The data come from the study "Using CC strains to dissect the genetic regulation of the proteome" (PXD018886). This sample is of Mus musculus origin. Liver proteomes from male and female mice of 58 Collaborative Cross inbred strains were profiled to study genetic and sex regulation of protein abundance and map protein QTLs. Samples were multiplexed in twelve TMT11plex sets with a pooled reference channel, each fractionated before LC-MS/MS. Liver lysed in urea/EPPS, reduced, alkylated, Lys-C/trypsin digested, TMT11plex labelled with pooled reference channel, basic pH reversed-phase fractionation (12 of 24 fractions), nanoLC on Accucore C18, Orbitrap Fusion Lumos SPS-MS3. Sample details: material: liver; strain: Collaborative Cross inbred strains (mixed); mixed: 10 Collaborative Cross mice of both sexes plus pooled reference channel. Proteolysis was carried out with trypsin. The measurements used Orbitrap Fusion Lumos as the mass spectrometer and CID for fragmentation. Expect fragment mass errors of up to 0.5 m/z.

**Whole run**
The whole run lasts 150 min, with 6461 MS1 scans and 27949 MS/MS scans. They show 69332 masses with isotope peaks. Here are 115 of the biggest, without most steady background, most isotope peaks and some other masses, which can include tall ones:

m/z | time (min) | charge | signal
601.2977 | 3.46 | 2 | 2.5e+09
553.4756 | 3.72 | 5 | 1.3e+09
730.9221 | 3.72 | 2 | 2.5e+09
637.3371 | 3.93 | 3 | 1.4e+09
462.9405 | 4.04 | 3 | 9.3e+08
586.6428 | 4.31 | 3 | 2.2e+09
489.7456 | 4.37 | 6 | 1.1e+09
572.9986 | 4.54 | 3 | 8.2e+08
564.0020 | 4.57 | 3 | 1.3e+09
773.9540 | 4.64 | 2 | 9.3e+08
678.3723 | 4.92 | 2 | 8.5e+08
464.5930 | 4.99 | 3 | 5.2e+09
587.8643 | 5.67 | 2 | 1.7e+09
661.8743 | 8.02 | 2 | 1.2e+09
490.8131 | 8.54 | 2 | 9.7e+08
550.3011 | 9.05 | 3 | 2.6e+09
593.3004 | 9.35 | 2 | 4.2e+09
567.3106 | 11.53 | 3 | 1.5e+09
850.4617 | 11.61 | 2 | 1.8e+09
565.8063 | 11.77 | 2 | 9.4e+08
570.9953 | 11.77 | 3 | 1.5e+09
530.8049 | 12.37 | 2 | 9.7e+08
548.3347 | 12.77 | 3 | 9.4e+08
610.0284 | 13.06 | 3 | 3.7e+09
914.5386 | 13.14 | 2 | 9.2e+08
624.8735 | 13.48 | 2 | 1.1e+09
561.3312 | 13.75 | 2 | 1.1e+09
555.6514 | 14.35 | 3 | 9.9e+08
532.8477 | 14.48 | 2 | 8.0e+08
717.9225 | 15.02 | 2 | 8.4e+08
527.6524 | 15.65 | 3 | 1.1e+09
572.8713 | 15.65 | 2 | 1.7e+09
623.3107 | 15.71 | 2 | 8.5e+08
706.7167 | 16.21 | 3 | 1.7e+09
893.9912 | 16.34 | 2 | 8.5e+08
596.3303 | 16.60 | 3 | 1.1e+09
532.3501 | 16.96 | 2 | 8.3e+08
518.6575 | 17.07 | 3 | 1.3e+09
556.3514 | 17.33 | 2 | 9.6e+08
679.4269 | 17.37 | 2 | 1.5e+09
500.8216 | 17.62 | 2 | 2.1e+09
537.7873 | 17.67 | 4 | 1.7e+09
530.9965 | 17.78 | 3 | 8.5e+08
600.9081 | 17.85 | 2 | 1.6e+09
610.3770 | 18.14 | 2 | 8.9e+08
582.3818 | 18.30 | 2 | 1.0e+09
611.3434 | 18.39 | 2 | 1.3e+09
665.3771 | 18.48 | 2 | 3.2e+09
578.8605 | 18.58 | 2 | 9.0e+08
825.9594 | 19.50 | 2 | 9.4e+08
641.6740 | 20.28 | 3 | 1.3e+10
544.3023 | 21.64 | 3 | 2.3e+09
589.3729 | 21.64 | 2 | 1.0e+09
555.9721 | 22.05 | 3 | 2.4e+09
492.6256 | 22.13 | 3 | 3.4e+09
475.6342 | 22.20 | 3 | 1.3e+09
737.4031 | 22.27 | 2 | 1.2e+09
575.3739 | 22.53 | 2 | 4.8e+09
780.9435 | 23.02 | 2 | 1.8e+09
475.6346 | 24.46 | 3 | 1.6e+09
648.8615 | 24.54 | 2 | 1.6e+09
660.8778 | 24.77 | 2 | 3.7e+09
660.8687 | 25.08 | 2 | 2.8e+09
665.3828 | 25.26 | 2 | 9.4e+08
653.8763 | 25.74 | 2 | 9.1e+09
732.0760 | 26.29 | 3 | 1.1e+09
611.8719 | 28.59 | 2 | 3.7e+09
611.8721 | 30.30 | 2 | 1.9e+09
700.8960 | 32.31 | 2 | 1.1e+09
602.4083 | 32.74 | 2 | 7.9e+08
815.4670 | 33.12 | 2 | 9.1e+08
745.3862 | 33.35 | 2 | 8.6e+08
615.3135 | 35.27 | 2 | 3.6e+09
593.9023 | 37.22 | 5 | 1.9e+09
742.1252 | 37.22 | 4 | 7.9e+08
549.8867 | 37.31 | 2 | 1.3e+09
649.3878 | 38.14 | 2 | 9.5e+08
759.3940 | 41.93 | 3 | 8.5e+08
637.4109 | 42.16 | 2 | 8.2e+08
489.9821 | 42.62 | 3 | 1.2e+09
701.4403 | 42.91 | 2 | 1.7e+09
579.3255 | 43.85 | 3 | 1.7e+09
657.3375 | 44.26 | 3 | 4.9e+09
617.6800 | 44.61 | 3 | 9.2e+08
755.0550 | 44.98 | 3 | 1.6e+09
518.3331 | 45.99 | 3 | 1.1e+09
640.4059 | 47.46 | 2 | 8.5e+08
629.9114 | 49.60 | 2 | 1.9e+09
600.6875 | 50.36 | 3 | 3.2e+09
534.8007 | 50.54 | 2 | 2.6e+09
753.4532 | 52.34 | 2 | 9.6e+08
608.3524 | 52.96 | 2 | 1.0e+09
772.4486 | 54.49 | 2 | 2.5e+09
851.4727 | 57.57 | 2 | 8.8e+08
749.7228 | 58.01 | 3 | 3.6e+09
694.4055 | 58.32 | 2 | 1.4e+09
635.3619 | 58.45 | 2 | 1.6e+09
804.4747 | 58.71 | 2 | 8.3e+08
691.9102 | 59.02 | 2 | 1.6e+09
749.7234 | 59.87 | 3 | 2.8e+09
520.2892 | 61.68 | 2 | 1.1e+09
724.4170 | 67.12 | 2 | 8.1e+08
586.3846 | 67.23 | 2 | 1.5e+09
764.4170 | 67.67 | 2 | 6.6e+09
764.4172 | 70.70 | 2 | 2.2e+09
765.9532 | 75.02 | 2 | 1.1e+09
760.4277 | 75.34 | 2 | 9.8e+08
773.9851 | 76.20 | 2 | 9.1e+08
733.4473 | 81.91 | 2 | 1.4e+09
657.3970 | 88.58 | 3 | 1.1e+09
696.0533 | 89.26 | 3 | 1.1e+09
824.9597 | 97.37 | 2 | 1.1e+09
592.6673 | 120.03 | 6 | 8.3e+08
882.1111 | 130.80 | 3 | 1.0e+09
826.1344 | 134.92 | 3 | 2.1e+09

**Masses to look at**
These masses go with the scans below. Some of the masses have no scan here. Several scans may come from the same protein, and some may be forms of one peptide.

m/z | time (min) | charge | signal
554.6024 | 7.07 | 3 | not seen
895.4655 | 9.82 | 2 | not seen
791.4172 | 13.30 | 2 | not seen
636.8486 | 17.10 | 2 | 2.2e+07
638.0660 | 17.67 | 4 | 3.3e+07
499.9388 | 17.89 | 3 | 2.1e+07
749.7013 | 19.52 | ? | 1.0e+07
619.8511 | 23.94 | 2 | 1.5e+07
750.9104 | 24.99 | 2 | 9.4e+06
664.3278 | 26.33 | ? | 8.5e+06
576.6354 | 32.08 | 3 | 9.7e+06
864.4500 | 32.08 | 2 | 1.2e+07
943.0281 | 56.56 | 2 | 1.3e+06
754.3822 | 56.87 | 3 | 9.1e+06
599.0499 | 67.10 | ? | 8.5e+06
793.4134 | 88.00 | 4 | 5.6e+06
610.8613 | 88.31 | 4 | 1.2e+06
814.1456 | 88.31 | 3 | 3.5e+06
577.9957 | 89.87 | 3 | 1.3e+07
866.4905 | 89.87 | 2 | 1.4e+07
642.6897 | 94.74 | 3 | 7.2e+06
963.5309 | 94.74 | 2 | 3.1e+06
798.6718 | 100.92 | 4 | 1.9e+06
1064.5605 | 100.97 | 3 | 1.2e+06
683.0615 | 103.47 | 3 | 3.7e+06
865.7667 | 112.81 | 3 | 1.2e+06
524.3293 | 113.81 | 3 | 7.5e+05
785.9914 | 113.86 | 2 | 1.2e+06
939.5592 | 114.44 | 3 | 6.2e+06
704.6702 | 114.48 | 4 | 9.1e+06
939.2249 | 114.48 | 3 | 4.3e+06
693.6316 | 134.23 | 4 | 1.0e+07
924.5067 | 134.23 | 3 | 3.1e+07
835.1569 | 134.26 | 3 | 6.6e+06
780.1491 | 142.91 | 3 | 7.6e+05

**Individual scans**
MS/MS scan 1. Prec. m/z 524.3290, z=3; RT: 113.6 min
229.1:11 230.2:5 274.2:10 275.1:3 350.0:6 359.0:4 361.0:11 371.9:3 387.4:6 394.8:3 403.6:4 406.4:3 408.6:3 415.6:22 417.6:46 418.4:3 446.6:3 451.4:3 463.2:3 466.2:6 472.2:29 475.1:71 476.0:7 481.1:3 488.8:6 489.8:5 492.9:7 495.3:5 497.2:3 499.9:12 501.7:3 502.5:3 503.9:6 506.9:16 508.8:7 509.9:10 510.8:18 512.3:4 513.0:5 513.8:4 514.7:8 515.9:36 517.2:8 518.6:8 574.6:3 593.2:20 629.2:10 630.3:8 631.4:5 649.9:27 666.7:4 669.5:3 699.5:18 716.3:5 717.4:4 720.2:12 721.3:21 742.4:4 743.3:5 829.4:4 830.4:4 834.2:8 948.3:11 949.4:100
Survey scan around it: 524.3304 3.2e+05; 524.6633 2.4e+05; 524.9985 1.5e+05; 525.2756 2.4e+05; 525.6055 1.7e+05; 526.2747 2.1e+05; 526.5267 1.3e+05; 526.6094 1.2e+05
Top candidate: [TMT6plex]-SAVGTAILLELVR [good]
From: Transferrin receptor protein 2 (Tfr2, Q9JKX3)
Ion assignments: y2 = 274.2, y4 = 515.9, y5 = 629.2, y6 = 742.4, y9++ = 514.7, b6 = 716.3, b7 = 829.4, b7++ = 415.6, b8++ = 472.2, b10++ = 593.2, b11++ = 649.9

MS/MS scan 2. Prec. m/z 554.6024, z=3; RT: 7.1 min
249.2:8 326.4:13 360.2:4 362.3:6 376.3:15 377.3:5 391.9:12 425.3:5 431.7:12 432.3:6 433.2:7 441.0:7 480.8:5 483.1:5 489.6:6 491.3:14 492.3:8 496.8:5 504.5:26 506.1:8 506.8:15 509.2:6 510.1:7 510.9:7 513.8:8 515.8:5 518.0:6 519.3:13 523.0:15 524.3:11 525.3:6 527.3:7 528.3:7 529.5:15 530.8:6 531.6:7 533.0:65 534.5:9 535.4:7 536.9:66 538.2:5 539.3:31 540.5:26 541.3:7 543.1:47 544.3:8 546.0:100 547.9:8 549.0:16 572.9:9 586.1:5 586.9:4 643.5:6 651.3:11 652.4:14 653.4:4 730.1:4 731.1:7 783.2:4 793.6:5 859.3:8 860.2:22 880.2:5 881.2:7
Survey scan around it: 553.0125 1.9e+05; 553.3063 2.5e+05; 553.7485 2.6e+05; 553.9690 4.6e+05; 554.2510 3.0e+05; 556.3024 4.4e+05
Top candidate: [TMT6plex]-SEDATFMC[Carbamidomethyl]DK[TMT6plex] [good]
From: Transcriptional repressor NF-X1 (Nfx1, B1AY10)
Ion assignments: y1 = 376.3, y2 = 491.3, y3 = 651.3, y3++ = 326.4, y4++ = 391.9, y6++ = 515.8, b6-H2O++ = 431.7, y1 isotope = 377.3

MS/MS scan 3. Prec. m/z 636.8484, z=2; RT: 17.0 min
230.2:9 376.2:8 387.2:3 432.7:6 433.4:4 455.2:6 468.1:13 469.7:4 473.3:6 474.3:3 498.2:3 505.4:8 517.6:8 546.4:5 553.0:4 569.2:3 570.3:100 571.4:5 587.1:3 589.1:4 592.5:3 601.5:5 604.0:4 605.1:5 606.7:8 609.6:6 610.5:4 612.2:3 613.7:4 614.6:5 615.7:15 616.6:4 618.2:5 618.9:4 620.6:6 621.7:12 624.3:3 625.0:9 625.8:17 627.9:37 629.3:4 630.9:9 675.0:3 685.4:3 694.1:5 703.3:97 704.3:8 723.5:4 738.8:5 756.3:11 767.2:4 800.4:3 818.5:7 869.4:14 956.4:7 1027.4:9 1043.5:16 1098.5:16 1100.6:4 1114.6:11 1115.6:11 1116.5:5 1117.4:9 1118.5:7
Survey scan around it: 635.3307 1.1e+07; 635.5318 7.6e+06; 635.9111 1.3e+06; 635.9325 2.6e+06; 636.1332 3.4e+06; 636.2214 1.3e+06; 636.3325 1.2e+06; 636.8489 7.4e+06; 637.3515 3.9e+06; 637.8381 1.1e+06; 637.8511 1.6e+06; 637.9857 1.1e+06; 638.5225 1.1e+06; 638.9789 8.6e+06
Top candidate: [TMT6plex]-PQDWISAAR [firm]
From: Endoplasmic reticulum membrane protein complex subunit 7 (Emc7, Q9EP72)
Ion assignments: y6 = 703.3, y7 = 818.5, b2 = 455.2, b3 = 570.3, b4 = 756.3, b5 = 869.4, b6 = 956.4, b7 = 1027.4, b8 = 1098.5, y4-NH3 = 387.2, y6-H2O = 685.4, y7-H2O = 800.4, prec-H2O++ = 627.9, b3 isotope = 571.4, y6 isotope = 704.3

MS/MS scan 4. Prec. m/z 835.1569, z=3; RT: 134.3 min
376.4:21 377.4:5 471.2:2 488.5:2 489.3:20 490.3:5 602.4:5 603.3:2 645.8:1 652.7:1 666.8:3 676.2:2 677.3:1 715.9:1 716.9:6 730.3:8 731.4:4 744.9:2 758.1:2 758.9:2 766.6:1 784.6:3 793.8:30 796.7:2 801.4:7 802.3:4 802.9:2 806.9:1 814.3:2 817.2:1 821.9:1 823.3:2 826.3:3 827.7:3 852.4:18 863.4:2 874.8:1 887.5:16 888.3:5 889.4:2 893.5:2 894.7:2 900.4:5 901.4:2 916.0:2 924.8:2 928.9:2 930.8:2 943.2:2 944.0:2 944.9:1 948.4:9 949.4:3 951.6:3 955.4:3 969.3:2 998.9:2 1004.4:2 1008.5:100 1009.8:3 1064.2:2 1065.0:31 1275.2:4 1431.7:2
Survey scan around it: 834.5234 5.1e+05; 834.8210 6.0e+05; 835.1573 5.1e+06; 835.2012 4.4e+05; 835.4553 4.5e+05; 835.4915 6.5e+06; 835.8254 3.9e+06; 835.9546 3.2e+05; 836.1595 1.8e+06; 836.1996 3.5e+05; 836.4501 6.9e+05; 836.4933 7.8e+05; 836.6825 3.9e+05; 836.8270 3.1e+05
Top candidate: [TMT6plex]-VSFLGSQPSAEVTAVAQLLK[TMT6plex] [good]
From: COMM domain-containing protein 5 (Commd5, Q8R395)
Ion assignments: y1 = 376.4, y2 = 489.3, y4 = 730.3, y5 = 801.4, y6 = 900.4, b4 = 676.2, b7 = 948.4, b11++ = 666.8, b15++ = 852.4, b16++ = 887.5, b17++ = 951.6, b18++ = 1008.5, b19++ = 1065.0, b14-H2O++ = 793.8, y1 isotope = 377.4, y2 isotope = 490.3, y4 isotope = 731.4, y6 isotope = 901.4, b7 isotope = 949.4

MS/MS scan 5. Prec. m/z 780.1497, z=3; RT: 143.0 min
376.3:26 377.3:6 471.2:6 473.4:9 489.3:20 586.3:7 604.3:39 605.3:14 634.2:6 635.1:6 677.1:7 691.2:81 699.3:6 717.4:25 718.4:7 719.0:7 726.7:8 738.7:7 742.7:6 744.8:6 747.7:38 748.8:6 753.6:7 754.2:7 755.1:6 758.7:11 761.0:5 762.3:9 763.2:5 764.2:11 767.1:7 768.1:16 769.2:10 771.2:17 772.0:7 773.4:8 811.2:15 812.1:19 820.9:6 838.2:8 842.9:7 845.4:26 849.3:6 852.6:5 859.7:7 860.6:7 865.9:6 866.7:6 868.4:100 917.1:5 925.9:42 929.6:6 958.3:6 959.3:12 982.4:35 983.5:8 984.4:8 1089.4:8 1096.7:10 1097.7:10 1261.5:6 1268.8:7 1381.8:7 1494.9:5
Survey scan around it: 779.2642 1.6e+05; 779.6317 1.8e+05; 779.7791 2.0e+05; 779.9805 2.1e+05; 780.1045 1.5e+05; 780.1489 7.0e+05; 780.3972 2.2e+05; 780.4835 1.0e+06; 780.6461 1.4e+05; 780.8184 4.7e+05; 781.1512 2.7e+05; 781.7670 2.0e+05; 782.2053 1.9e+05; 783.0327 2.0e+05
Top candidate: LPPGPTPLPIIGNILQLDLK[TMT6plex] [good]
From: Cytochrome P450 2C44 (Cyp2c23, E9Q5K4)
Ion assignments: y1 = 376.3, y2 = 489.3, y3 = 604.3, y4 = 717.4, y5 = 845.4, b8 = 773.4, b11 = 1096.7, b13++ = 634.2, b14++ = 691.2, b15++ = 747.7, b16++ = 811.2, b17++ = 868.4, b18++ = 925.9, b19++ = 982.4, y2-H2O = 471.2, y3-H2O = 586.3, y4-H2O = 699.3, y1 isotope = 377.3, y3 isotope = 605.3, y4 isotope = 718.4

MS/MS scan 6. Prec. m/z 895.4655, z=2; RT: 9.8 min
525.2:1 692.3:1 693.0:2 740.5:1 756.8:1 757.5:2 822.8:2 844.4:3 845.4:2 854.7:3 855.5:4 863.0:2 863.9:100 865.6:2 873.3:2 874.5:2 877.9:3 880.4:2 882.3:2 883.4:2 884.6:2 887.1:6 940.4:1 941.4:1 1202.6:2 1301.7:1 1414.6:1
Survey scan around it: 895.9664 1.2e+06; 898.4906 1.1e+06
Top candidate: [TMT6plex]-M[Oxidation]LVQNDMSSYK[TMT6plex] [tentative]
From: Acyl-coenzyme A synthetase ACSM3, mitochondrial (Acsm3, Q3UNX5), if the peptide is right
Ion assignments: y5 = 844.4, b10 = 1414.6

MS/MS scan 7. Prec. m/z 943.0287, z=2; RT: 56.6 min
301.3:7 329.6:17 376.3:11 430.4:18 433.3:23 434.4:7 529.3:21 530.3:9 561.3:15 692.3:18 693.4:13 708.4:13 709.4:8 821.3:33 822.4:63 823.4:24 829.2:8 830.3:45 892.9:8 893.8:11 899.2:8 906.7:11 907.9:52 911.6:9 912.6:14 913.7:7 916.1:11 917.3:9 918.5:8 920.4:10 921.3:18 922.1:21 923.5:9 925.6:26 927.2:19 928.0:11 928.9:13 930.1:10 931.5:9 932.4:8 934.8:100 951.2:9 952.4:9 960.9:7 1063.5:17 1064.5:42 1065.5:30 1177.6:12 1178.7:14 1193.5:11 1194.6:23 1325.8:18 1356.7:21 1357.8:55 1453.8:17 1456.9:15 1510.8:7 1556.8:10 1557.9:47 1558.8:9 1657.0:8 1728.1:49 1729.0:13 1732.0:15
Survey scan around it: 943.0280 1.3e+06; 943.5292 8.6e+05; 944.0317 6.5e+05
Top candidate: [TMT6plex]-VTVYELENFQGK[TMT6plex] [firm]
From: Beta-crystallin B3 (Crybb3, Q9JJU9)
Ion assignments: y1 = 376.3, y2 = 433.3, y3 = 561.3, y4 = 708.4, y5 = 822.4, y6 = 951.2, y7 = 1064.5, y8 = 1193.5, y9 = 1356.7, y11 = 1556.8, b2 = 430.4, b3 = 529.3, b4 = 692.3, b5 = 821.3, b7 = 1063.5, b8 = 1177.6, a1 = 301.3, y2 isotope = 434.4, b3 isotope = 530.3, y5 isotope = 823.4, y7 isotope = 1065.5

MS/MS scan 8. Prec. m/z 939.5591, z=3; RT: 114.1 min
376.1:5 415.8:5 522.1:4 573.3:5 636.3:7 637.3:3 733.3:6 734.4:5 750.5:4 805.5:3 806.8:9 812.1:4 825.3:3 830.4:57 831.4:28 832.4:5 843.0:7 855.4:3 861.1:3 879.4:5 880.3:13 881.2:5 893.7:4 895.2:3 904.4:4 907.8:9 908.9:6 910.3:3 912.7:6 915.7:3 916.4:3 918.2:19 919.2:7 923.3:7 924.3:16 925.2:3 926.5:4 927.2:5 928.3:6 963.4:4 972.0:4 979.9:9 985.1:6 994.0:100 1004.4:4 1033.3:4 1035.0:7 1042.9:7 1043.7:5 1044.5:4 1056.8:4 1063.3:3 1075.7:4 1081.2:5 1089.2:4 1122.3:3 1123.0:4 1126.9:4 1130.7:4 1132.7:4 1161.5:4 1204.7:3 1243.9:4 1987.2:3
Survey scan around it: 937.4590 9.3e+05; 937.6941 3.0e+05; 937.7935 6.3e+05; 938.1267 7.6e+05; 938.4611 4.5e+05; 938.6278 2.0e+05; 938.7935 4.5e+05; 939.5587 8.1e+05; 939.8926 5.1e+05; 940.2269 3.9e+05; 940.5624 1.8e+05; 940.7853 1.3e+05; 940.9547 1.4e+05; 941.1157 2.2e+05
Top candidate: [TMT6plex]-DLDIK[TMT6plex]PVTTGLFNLPPPYK[TMT6plex] as its M+1 isotope [good]
From: Cytochrome P450 2C44 (Cyp2c23, E9Q5K4)
Ion assignments: y1 = 376.1, y3 = 636.3, y4 = 733.3, y5 = 830.4, y5++ = 415.8, y8 = 1204.7, y16++ = 1122.3, b3 = 573.3, b11++ = 806.8, b12++ = 880.3, b14++ = 994.0, y6-NH3 = 926.5, y3 isotope = 637.3, y5 isotope = 831.4

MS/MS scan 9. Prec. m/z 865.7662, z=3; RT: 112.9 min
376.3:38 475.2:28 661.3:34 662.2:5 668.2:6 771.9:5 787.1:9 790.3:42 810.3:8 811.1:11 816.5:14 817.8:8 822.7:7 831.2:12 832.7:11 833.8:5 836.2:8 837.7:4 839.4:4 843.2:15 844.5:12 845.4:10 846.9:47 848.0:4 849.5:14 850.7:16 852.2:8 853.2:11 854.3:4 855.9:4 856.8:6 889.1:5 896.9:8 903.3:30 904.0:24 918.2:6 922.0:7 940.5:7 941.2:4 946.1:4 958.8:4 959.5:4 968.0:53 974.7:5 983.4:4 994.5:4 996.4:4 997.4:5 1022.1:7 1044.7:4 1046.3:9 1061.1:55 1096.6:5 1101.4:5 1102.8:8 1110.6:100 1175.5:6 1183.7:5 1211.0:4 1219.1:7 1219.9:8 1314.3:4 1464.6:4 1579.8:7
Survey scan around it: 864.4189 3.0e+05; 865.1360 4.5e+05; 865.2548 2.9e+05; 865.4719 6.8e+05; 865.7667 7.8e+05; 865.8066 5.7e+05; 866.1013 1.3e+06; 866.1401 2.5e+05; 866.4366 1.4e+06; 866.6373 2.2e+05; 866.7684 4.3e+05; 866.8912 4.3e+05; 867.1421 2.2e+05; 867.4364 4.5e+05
Top candidate: [TMT6plex]-FYQYSQEC[Carbamidomethyl]EDILEWVK[TMT6plex] [firm]
From: Spectrin alpha chain, erythrocytic 1 (Spta1, P08032)
Ion assignments: y1 = 376.3, y2 = 475.2, y3 = 661.3, y4 = 790.3, y11++ = 839.4, b3 = 668.2, b4 = 831.2, b5 = 918.2, b6 = 1046.3, b7 = 1175.5, b9 = 1464.6, b11++ = 846.9, b13++ = 968.0, b14++ = 1061.1, b15++ = 1110.6, b11-H2O++ = 837.7, b13-H2O++ = 958.8, y5 or b12++ = 903.3, y3 isotope = 662.2

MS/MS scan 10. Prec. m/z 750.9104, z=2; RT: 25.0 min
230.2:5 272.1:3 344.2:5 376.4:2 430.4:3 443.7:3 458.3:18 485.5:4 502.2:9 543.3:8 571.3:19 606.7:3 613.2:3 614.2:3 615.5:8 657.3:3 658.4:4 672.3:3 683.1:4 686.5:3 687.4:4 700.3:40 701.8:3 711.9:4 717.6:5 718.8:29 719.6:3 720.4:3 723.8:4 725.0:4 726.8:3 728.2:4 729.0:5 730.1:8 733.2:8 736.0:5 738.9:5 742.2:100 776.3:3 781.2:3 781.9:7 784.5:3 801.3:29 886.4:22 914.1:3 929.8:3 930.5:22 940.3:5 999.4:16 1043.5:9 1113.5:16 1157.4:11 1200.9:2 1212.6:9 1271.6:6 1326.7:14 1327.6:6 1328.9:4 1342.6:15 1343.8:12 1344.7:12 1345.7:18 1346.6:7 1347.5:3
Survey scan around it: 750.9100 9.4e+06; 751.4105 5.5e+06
Top candidate: [TMT6plex]-NNIEWLNVNR [firm]
From: Glutamyl aminopeptidase (Enpep, P16406)
Ion assignments: y4 = 502.2, y6 = 801.3, y7 = 930.5, y8 = 1043.5, y9 = 1157.4, b1 = 344.2, b2 = 458.3, b3 = 571.3, b4 = 700.3, b5 = 886.4, b6 = 999.4, b7 = 1113.5, b8 = 1212.6, b9 = 1326.7, y2-NH3 = 272.1, y6-NH3 = 784.5, a3 = 543.3, a4 = 672.3, prec-H2O++ = 742.2, b9 isotope = 1327.6

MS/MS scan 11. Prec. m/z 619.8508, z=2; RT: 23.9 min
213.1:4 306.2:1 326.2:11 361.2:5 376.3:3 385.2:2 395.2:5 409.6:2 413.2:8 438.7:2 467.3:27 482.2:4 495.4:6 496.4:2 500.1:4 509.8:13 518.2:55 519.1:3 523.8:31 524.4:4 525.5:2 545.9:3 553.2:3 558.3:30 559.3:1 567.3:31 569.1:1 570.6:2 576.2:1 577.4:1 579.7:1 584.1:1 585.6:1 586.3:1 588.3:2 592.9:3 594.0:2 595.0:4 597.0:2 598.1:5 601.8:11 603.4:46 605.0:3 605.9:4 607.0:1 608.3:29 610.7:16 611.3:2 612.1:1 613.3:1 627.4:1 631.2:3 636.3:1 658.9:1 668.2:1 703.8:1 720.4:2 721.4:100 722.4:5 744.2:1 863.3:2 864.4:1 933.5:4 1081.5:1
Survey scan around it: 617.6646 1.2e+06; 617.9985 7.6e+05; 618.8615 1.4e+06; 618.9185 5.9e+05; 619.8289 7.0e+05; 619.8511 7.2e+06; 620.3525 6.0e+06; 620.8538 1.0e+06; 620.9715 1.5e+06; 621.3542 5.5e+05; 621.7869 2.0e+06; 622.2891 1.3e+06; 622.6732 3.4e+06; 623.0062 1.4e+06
Top candidate: [TMT6plex]-QHLLPDLSS [firm]
From: Bile acid-CoA:amino acid N-acyltransferase (Baat, Q91X34)
Ion assignments: y5 = 518.2, y6 = 631.2, b2 = 495.4, b3 = 608.3, b4 = 721.4, b6 = 933.5, b7++ = 523.8, b8++ = 567.3, y5-H2O = 500.1, a2 = 467.3, prec-H2O++ = 610.7, b2 isotope = 496.4, y5 isotope = 519.1, b4 isotope = 722.4

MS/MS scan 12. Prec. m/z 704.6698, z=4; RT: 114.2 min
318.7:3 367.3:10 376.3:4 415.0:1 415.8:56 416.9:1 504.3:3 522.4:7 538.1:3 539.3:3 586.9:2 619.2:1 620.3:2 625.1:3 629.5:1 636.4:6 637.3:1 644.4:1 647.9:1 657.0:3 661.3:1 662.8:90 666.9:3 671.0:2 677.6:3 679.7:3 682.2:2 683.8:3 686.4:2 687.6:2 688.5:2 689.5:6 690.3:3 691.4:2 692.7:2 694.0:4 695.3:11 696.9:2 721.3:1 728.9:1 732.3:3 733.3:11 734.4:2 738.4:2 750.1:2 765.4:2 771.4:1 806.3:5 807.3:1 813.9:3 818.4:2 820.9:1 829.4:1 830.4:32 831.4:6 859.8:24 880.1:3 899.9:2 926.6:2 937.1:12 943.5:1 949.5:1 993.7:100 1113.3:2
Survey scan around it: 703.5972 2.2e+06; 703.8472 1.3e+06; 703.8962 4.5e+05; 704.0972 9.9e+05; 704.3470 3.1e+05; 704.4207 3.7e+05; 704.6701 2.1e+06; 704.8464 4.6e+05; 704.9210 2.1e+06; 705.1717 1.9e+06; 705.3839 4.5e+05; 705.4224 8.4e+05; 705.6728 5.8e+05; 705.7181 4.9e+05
Top candidate: [TMT6plex]-DLDIK[TMT6plex]PVTTGLFNLPPPYK[TMT6plex] [firm]
From: Cytochrome P450 2C44 (Cyp2c23, E9Q5K4)
Ion assignments: y1 = 376.3, y3 = 636.4, y3++ = 318.7, y4 = 733.3, y4++ = 367.3, y5 = 830.4, y5++ = 415.8, b8++ = 671.0, b11++ = 806.3, b12++ = 880.1, b13++ = 937.1, b14++ = 993.7, y3 isotope = 637.3, y4 isotope = 734.4, y5 isotope = 831.4

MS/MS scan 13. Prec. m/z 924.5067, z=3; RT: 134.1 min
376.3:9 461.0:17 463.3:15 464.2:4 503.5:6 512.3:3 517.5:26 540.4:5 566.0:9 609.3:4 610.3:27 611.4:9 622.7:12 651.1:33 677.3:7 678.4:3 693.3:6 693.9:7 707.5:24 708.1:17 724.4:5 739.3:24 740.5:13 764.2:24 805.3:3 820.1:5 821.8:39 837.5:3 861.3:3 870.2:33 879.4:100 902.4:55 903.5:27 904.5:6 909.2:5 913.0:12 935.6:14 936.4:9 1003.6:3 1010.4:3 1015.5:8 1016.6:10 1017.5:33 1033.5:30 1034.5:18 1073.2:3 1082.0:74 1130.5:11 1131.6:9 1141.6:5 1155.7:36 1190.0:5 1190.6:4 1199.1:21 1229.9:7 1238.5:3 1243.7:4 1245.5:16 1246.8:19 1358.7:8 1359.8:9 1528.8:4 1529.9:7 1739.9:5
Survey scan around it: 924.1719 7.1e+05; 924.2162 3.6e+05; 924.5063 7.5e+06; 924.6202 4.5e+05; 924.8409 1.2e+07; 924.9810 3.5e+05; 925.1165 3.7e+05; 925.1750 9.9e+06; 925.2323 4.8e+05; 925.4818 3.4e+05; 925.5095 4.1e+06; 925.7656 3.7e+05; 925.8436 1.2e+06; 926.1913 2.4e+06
Top candidate: [TMT6plex]-PGGVHQDLPLGLLDDIYEFSK[TMT6plex] [firm]
From: NADH dehydrogenase [ubiquinone] iron-sulfur protein 2, mitochondrial (Ndufs2, Q91WD5)
Ion assignments: y1 = 376.3, y2 = 463.3, y3 = 610.3, y4 = 739.3, y5 = 902.4, y8 = 1245.5, y9 = 1358.7, y11 = 1528.8, y13++ = 870.2, b4 = 540.4, b5 = 677.3, b6 = 805.3, b7++ = 461.0, b8 = 1033.5, b8++ = 517.5, b10 = 1243.7, b10++ = 622.7, b11++ = 651.1, b12++ = 707.5, b13++ = 764.2, b15++ = 879.4, b16++ = 935.6, b17++ = 1017.5, b18++ = 1082.0, b15-NH3 = 1739.9, a4 = 512.3, b9++ or y7++ = 566.0, y12++ or b14++ = 821.8, y7 or b9 = 1130.5, y2 isotope = 464.2, y3 isotope = 611.4, b5 isotope = 678.4, y4 isotope = 740.5, y5 isotope = 903.5, b8 isotope = 1034.5

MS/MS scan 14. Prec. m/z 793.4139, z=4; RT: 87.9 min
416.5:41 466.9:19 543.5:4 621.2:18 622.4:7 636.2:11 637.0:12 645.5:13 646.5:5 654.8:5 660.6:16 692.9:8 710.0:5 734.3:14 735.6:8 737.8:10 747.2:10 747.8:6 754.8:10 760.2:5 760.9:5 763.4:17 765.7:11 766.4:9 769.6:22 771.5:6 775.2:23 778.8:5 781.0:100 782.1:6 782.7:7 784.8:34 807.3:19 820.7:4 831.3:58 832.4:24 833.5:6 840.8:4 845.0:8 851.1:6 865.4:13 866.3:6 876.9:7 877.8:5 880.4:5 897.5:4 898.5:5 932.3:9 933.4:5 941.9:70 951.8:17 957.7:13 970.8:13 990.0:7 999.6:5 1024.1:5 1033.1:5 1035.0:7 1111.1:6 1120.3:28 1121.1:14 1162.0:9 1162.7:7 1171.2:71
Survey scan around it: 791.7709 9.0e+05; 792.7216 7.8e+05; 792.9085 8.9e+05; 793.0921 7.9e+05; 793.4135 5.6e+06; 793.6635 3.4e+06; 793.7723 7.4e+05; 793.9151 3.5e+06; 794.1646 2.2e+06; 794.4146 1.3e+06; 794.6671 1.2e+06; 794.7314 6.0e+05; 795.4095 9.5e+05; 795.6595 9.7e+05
Top candidate: [TMT6plex]-NWTLLSYPGAGHLIEPPYTPLC[Carbamidomethyl]QASR [good]
From: Bile acid-CoA:amino acid N-acyltransferase (Baat, Q91X34)
Ion assignments: y5 = 621.2, y6 = 734.3, y7 = 831.3, y7++ = 416.5, y8 = 932.3, y8++ = 466.9, y11++ = 645.5, y12++ = 710.0, b14++ = 876.9, b15++ = 941.9, b16++ = 990.0, b18++ = 1120.3, y5 isotope = 622.4, y7 isotope = 832.4, y8 isotope = 933.4

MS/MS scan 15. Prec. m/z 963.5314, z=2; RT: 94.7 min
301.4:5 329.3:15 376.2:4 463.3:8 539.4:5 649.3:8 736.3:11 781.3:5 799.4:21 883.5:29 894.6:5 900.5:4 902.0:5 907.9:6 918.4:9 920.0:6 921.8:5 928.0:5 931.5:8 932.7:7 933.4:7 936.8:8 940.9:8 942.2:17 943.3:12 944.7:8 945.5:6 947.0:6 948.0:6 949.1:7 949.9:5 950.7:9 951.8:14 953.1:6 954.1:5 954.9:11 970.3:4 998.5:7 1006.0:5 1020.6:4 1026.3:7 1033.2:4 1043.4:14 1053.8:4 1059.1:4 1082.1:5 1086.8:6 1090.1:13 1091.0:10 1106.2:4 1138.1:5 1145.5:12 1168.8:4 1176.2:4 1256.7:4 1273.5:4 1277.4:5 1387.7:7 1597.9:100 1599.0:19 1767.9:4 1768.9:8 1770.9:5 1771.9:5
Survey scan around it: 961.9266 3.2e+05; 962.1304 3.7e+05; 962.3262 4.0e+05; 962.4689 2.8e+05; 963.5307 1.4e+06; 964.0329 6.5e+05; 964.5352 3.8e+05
Top candidate: [TMT6plex]-VPLNQFDFSWSK[TMT6plex] [firm]
From: ATP-dependent RNA helicase DDX18 (Ddx18, Q8K363)
Ion assignments: y1 = 376.2, y2 = 463.3, y3 = 649.3, y4 = 736.3, y5 = 883.5, y6 = 998.5, y7 = 1145.5, y8 = 1273.5, y9 = 1387.7, y11 = 1597.9, y11++ = 799.4, b1 = 329.3, b3 = 539.4, b5 = 781.3, b7 = 1043.4, y8-NH3 = 1256.7, a1 = 301.4, a6 = 900.5, y11 isotope = 1599.0

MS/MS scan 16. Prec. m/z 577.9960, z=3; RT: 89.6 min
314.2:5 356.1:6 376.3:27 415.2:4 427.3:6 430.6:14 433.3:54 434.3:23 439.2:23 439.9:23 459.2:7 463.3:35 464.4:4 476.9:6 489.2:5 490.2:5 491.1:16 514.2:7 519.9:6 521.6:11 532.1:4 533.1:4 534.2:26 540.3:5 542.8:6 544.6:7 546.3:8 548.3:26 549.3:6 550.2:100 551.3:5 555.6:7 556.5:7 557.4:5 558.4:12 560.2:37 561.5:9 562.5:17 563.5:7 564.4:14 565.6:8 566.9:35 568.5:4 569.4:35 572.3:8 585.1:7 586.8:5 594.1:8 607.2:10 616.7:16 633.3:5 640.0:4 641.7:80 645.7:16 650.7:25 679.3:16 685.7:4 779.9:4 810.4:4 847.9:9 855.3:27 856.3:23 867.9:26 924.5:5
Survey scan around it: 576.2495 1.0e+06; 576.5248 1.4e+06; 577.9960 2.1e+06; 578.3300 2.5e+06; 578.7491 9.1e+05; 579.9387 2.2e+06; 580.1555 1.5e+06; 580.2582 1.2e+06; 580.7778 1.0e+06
Top candidate: [TMT6plex]-TDYFVPFSLGK[TMT6plex] [firm]
From: Cytochrome P450 2C44 (Cyp2c23, E9Q5K4)
Ion assignments: y1 = 376.3, y2 = 433.3, y3 = 546.3, y4 = 633.3, y6++ = 439.2, y8++ = 562.5, b5 = 855.3, b7++ = 550.2, b8++ = 594.1, b9++ = 650.7, b10++ = 679.3, y2-H2O = 415.2, b9-H2O++ = 641.7

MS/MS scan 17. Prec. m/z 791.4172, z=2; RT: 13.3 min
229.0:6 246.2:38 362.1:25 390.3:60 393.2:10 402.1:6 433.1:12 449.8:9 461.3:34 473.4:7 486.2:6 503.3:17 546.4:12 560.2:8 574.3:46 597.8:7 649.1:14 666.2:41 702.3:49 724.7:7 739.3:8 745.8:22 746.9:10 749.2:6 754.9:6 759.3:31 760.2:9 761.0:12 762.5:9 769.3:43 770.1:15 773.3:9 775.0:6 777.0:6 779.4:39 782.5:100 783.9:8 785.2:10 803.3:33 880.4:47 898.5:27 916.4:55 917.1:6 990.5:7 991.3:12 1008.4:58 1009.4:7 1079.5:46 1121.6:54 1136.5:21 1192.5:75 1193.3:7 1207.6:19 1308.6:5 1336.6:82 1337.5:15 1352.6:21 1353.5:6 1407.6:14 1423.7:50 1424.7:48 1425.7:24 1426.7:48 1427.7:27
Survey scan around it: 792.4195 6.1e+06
Top candidate: [TMT6plex]-C[Carbamidomethyl]ALQTIYGAEAR [firm]
From: Succinate dehydrogenase [ubiquinone] flavoprotein subunit, mitochondrial (Sdha, Q8K2B3)
Ion assignments: y2 = 246.2, y5 = 503.3, y6 = 666.2, y7 = 779.4, y8 = 880.4, y9 = 1008.4, y10 = 1121.6, y11 = 1192.5, b2 = 461.3, b3 = 574.3, b4 = 702.3, b5 = 803.3, b6 = 916.4, b7 = 1079.5, b8 = 1136.5, b9 = 1207.6, b10 = 1336.6, b11 = 1407.6, y2-NH3 = 229.0, y5-NH3 = 486.2, y6-NH3 = 649.1, y9-H2O = 990.5, y9-NH3 = 991.3, b5-H2O = 785.2, b6-H2O = 898.5, a1 = 362.1, a2 = 433.1, a3 = 546.4, a10 = 1308.6, b1 or y7++ = 390.3, prec-H2O++ = 782.5, y9 isotope = 1009.4, y11 isotope = 1193.3, b10 isotope = 1337.5

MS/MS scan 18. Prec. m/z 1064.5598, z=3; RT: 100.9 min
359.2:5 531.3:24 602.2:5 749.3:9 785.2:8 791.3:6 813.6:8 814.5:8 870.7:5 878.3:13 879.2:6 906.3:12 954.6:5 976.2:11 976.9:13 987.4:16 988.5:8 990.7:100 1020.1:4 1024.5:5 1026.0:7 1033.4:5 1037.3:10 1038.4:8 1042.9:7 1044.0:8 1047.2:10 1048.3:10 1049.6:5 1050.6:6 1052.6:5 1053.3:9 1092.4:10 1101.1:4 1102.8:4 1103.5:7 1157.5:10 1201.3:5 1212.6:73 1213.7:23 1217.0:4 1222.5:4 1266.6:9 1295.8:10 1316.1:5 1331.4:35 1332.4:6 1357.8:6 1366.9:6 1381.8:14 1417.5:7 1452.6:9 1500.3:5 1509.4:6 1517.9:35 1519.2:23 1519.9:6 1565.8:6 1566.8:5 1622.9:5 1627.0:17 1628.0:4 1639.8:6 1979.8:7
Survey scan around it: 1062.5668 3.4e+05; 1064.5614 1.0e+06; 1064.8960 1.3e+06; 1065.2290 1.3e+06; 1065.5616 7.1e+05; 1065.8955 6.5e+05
Top candidate: [TMT6plex]-EGDAFELTC[Carbamidomethyl]EAIGK[TMT6plex]PQPVMVTWVR [firm]
From: Cell adhesion molecule 1 (Cadm1, Q8R5M8)
Ion assignments: y6 = 791.3, y8 = 987.4, y10 = 1212.6, y12 = 1627.0, y13++ = 870.7, y14++ = 906.3, y16++ = 1050.6, y17++ = 1101.1, y18++ = 1157.5, y19++ = 1222.5, y20++ = 1295.8, y21++ = 1331.4, y23++ = 1417.5, b1 = 359.2, b3 = 531.3, b4 = 602.2, b5 = 749.3, b6 = 878.3, b8 = 1092.4, b10 = 1381.8, b11 = 1452.6, b12 = 1565.8, b13 = 1622.9, b14 = 1979.8, b14++ = 990.7, b18++ = 1201.3, b19++ = 1266.6, b20++ = 1316.1, b21++ = 1366.9, b23++ = 1509.4, b21-H2O++ = 1357.8, b23-H2O++ = 1500.3, b6 isotope = 879.2, y8 isotope = 988.5, y10 isotope = 1213.7, b12 isotope = 1566.8, y12 isotope = 1628.0

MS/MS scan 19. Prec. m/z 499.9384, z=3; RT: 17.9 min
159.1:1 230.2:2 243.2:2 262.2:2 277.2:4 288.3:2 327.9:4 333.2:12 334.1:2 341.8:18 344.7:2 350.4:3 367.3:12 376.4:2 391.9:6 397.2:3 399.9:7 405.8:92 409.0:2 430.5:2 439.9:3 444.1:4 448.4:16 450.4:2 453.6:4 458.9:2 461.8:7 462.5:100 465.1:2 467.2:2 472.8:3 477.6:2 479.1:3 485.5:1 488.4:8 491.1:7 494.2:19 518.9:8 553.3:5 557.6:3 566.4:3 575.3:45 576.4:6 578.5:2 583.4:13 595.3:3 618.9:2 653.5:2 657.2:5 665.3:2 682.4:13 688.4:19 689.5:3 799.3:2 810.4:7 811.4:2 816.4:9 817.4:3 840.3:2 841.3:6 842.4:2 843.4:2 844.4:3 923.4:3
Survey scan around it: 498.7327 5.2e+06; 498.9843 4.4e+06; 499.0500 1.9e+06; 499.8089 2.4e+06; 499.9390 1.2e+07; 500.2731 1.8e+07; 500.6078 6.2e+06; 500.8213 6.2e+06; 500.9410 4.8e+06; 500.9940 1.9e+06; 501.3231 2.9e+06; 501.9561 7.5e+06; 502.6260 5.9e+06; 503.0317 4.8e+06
Top candidate: [TMT6plex]-HWEQLLEASR [firm]
From: Spectrin alpha chain, erythrocytic 1 (Spta1, P08032)
Ion assignments: y2 = 262.2, y3 = 333.2, y5 = 575.3, y6 = 688.4, y7 = 816.4, y9++ = 566.4, b1 = 367.3, b2 = 553.3, b2++ = 277.2, b3 = 682.4, b3++ = 341.8, b4 = 810.4, b4++ = 405.8, b5 = 923.4, b5++ = 462.5, b6++ = 518.9, b7++ = 583.4, b8++ = 618.9, prec-H2O+++ = 494.2, W immonium = 159.1, y5 isotope = 576.4, y6 isotope = 689.5, b4 isotope = 811.4, y7 isotope = 817.4

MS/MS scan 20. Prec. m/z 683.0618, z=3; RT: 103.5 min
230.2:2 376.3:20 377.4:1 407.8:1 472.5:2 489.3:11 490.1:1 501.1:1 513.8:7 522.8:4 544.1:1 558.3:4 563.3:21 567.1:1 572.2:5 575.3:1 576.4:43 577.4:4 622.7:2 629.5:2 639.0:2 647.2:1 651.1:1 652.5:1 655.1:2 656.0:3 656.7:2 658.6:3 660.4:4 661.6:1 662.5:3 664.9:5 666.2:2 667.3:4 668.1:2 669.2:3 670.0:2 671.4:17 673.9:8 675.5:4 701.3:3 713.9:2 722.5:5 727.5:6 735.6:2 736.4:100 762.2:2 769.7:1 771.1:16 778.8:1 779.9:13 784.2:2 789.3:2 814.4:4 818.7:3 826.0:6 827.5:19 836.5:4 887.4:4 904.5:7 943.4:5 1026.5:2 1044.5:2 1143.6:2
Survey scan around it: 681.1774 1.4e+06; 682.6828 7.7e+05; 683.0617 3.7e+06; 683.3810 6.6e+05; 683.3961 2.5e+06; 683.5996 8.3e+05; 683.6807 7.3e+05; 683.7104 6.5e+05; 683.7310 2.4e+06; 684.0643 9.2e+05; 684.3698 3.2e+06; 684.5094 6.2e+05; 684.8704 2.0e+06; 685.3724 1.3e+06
Top candidate: [TMT6plex]-GVDSILETVDNVSLK[TMT6plex] [firm]
From: Coiled-coil domain-containing protein R3HCC1L (R3hcc1l, Q8BJM3)
Ion assignments: y1 = 376.3, y2 = 489.3, y3 = 576.4, y4 = 675.5, y5 = 789.3, y6 = 904.5, y10++ = 673.9, b5 = 701.3, b6 = 814.4, b7 = 943.4, b8 = 1044.5, b8++ = 522.8, b9 = 1143.6, b9++ = 572.2, b12++ = 736.4, b13++ = 779.9, b14++ = 836.5, y3-H2O = 558.3, y6-NH3 = 887.4, y10-H2O++ = 664.9, b8-H2O++ = 513.8, b9-H2O++ = 563.3, b12-H2O++ = 727.5, b13-H2O++ = 771.1, b14-H2O++ = 827.5, y1 isotope = 377.4, y3 isotope = 577.4

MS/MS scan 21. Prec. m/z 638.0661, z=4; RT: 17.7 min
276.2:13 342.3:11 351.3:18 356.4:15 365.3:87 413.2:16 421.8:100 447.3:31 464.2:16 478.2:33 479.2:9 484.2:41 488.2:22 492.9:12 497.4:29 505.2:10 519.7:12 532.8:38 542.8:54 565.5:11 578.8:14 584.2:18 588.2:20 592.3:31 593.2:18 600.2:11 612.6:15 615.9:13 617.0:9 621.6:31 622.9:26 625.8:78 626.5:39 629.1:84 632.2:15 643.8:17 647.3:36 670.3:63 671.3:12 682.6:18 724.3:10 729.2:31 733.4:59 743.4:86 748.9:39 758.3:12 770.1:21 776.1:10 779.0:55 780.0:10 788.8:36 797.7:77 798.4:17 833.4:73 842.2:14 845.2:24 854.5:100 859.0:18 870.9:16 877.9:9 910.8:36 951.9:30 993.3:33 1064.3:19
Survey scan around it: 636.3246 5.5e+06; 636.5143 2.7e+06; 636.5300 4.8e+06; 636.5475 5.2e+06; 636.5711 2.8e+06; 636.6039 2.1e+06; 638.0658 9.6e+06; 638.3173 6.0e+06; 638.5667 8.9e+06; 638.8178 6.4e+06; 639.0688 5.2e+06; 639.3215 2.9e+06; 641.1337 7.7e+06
Top candidate: [TMT6plex]-QFSHLIETTAQAC[Carbamidomethyl]GEYAHTR [firm]
From: Small ribosomal subunit protein uS2m (Mrps2, Q924T2)
Ion assignments: y2 = 276.2, y3 = 413.2, y4 = 484.2, y5 = 647.3, y6 = 776.1, y7 = 833.4, y8 = 993.3, y8++ = 497.4, y9 = 1064.3, y11++ = 632.2, y13++ = 733.4, y14++ = 797.7, y15++ = 854.5, y16++ = 910.8, b2 = 505.2, b3 = 592.3, b4 = 729.2, b4++ = 365.3, b5 = 842.2, b6++ = 478.2, b7++ = 542.8, b9++ = 643.8, b11++ = 743.4, b12++ = 779.0, b13++ = 859.0, b15++ = 951.9, y6-H2O = 758.3, b12-H2O++ = 770.1, b5++ or y11+++ = 421.8, y12++ or y18+++ = 682.6

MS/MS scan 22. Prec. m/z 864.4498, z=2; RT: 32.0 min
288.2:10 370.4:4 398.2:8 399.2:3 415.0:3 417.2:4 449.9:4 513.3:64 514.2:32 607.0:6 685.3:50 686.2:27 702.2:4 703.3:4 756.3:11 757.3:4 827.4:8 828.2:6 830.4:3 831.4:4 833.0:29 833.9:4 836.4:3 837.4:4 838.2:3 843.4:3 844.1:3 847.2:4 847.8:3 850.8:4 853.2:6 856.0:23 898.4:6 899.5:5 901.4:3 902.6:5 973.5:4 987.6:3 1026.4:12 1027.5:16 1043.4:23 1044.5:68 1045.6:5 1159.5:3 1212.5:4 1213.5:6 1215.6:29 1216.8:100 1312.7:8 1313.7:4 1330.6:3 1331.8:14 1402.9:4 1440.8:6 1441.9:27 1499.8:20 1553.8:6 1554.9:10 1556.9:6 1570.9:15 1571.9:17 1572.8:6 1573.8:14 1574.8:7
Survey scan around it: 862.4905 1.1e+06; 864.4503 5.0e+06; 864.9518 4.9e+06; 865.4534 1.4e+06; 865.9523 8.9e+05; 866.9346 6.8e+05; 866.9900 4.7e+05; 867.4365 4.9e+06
Top candidate: [TMT6plex]-PADGDAAAQWVEIR [firm]
From: D-aminoacyl-tRNA deacylase 2 (Dtd2, Q8BHA3)
Ion assignments: y2 = 288.2, y3 = 417.2, y5 = 702.2, y6 = 830.4, y7 = 901.4, y9 = 1043.4, y11 = 1215.6, y12 = 1330.6, b2 = 398.2, b3 = 513.3, b5 = 685.3, b6 = 756.3, b7 = 827.4, b8 = 898.4, b9 = 1026.4, b10 = 1212.5, b13 = 1553.8, y12-H2O = 1312.7, a2 = 370.4, b5 isotope = 686.2, b6 isotope = 757.3, y12-H2O isotope = 1313.7

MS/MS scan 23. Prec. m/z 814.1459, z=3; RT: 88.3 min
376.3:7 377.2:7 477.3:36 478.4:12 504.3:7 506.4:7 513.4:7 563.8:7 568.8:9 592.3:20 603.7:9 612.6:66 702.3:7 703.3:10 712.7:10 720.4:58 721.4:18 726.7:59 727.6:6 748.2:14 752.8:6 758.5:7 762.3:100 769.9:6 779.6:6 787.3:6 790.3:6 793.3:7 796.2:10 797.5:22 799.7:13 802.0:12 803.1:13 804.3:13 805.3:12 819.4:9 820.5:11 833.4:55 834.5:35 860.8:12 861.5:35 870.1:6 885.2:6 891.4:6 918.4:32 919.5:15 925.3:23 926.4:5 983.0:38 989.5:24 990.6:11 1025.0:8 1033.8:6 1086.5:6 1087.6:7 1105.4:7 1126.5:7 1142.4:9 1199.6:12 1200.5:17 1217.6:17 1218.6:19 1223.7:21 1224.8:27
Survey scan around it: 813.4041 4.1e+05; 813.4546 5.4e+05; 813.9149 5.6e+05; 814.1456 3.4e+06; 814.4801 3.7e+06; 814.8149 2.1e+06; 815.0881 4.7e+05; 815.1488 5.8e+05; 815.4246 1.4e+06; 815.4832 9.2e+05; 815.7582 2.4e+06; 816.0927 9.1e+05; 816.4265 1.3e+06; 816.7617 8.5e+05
Top candidate: [TMT6plex]-YITLLPSSLPHAVVQDTK[TMT6plex] [firm]
From: Cytochrome P450 2C44 (Cyp2c23, E9Q5K4)
Ion assignments: y1 = 376.3, y2 = 477.3, y3 = 592.3, y5 = 819.4, y6 = 918.4, y7 = 989.5, y8 = 1126.5, y8++ = 563.8, y9 = 1223.7, y9++ = 612.6, y11++ = 712.7, y13++ = 804.3, b2 = 506.4, b5 = 833.4, b9 = 1217.6, b11++ = 726.7, b12++ = 762.3, b15++ = 925.3, b16++ = 983.0, y4 or b4 = 720.4, y14++ or b14++ = 860.8, y17++ or b17-NH3++ = 1025.0, y2 isotope = 478.4, b5 isotope = 834.5, y6 isotope = 919.5, y7 isotope = 990.6

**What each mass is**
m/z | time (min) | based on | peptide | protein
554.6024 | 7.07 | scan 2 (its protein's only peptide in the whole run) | [TMT6plex]-SEDATFMC[Carbamidomethyl]DK[TMT6plex] | Nfx1 (rests on one peptide)
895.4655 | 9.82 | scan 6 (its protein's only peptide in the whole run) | [TMT6plex]-M[Oxidation]LVQNDMSSYK[TMT6plex] (uncertain) | Acsm3, if the peptide is right (rests on one peptide)
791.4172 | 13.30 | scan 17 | [TMT6plex]-C[Carbamidomethyl]ALQTIYGAEAR | Sdha
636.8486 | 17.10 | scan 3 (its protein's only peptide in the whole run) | [TMT6plex]-PQDWISAAR | Emc7 (rests on one peptide)
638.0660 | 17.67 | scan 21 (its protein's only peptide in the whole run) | [TMT6plex]-QFSHLIETTAQAC[Carbamidomethyl]GEYAHTR | Mrps2 (rests on one peptide)
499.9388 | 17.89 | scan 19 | [TMT6plex]-HWEQLLEASR | Spta1
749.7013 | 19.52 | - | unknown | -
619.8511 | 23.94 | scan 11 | [TMT6plex]-QHLLPDLSS | Baat
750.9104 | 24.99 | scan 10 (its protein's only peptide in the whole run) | [TMT6plex]-NNIEWLNVNR | Enpep (rests on one peptide)
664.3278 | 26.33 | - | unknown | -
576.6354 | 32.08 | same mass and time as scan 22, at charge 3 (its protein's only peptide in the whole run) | [TMT6plex]-PADGDAAAQWVEIR | Dtd2 (rests on one peptide)
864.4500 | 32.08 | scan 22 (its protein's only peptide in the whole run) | [TMT6plex]-PADGDAAAQWVEIR | Dtd2 (rests on one peptide)
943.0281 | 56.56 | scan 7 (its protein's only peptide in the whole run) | [TMT6plex]-VTVYELENFQGK[TMT6plex] | Crybb3 (rests on one peptide)
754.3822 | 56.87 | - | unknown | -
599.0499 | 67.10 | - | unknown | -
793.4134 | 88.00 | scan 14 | [TMT6plex]-NWTLLSYPGAGHLIEPPYTPLC[Carbamidomethyl]QASR | Baat
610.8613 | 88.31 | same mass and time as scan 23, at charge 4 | [TMT6plex]-YITLLPSSLPHAVVQDTK[TMT6plex] | Cyp2c23
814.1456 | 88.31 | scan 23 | [TMT6plex]-YITLLPSSLPHAVVQDTK[TMT6plex] | Cyp2c23
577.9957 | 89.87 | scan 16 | [TMT6plex]-TDYFVPFSLGK[TMT6plex] | Cyp2c23
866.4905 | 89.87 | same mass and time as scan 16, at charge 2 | [TMT6plex]-TDYFVPFSLGK[TMT6plex] | Cyp2c23
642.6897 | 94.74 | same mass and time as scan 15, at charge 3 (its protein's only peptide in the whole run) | [TMT6plex]-VPLNQFDFSWSK[TMT6plex] | Ddx18 (rests on one peptide)
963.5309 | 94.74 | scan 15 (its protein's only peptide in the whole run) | [TMT6plex]-VPLNQFDFSWSK[TMT6plex] | Ddx18 (rests on one peptide)
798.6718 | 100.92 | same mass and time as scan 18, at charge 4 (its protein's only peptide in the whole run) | [TMT6plex]-EGDAFELTC[Carbamidomethyl]EAIGK[TMT6plex]PQPVMVTWVR | Cadm1 (rests on one peptide)
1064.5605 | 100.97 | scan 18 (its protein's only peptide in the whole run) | [TMT6plex]-EGDAFELTC[Carbamidomethyl]EAIGK[TMT6plex]PQPVMVTWVR | Cadm1 (rests on one peptide)
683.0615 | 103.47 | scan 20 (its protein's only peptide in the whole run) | [TMT6plex]-GVDSILETVDNVSLK[TMT6plex] | R3hcc1l (rests on one peptide)
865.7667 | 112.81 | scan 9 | [TMT6plex]-FYQYSQEC[Carbamidomethyl]EDILEWVK[TMT6plex] | Spta1
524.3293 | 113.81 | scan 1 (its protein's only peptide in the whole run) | [TMT6plex]-SAVGTAILLELVR | Tfr2 (rests on one peptide)
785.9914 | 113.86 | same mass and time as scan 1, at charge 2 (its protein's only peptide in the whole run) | [TMT6plex]-SAVGTAILLELVR | Tfr2 (rests on one peptide)
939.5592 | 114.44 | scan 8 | [TMT6plex]-DLDIK[TMT6plex]PVTTGLFNLPPPYK[TMT6plex] as its M+1 isotope | Cyp2c23
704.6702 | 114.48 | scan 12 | [TMT6plex]-DLDIK[TMT6plex]PVTTGLFNLPPPYK[TMT6plex] | Cyp2c23
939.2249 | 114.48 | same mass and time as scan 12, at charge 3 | [TMT6plex]-DLDIK[TMT6plex]PVTTGLFNLPPPYK[TMT6plex] | Cyp2c23
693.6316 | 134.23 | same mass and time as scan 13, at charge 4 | [TMT6plex]-PGGVHQDLPLGLLDDIYEFSK[TMT6plex] | Ndufs2
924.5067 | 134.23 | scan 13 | [TMT6plex]-PGGVHQDLPLGLLDDIYEFSK[TMT6plex] | Ndufs2
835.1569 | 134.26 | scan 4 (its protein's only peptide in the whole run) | [TMT6plex]-VSFLGSQPSAEVTAVAQLLK[TMT6plex] | Commd5 (rests on one peptide)
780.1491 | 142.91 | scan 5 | LPPGPTPLPIIGNILQLDLK[TMT6plex] | Cyp2c23

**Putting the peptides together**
- Scans 5, 8, 12, 16 and 23: 4 peptides of Cytochrome P450 2C44 (Cyp2c23, E9Q5K4). These scans cover residues 33-52, 362-379, 426-436 and 470-488 of its 494 residues.
- Scans 9 and 19: 2 peptides of Spectrin alpha chain, erythrocytic 1 (Spta1, P08032). These scans cover residues 158-173 and 2012-2021 of its 2415 residues.
- Scans 11 and 14: 2 peptides of Bile acid-CoA:amino acid N-acyltransferase (Baat, Q91X34). These scans cover residues 351-376 and 410-418 of its 420 residues.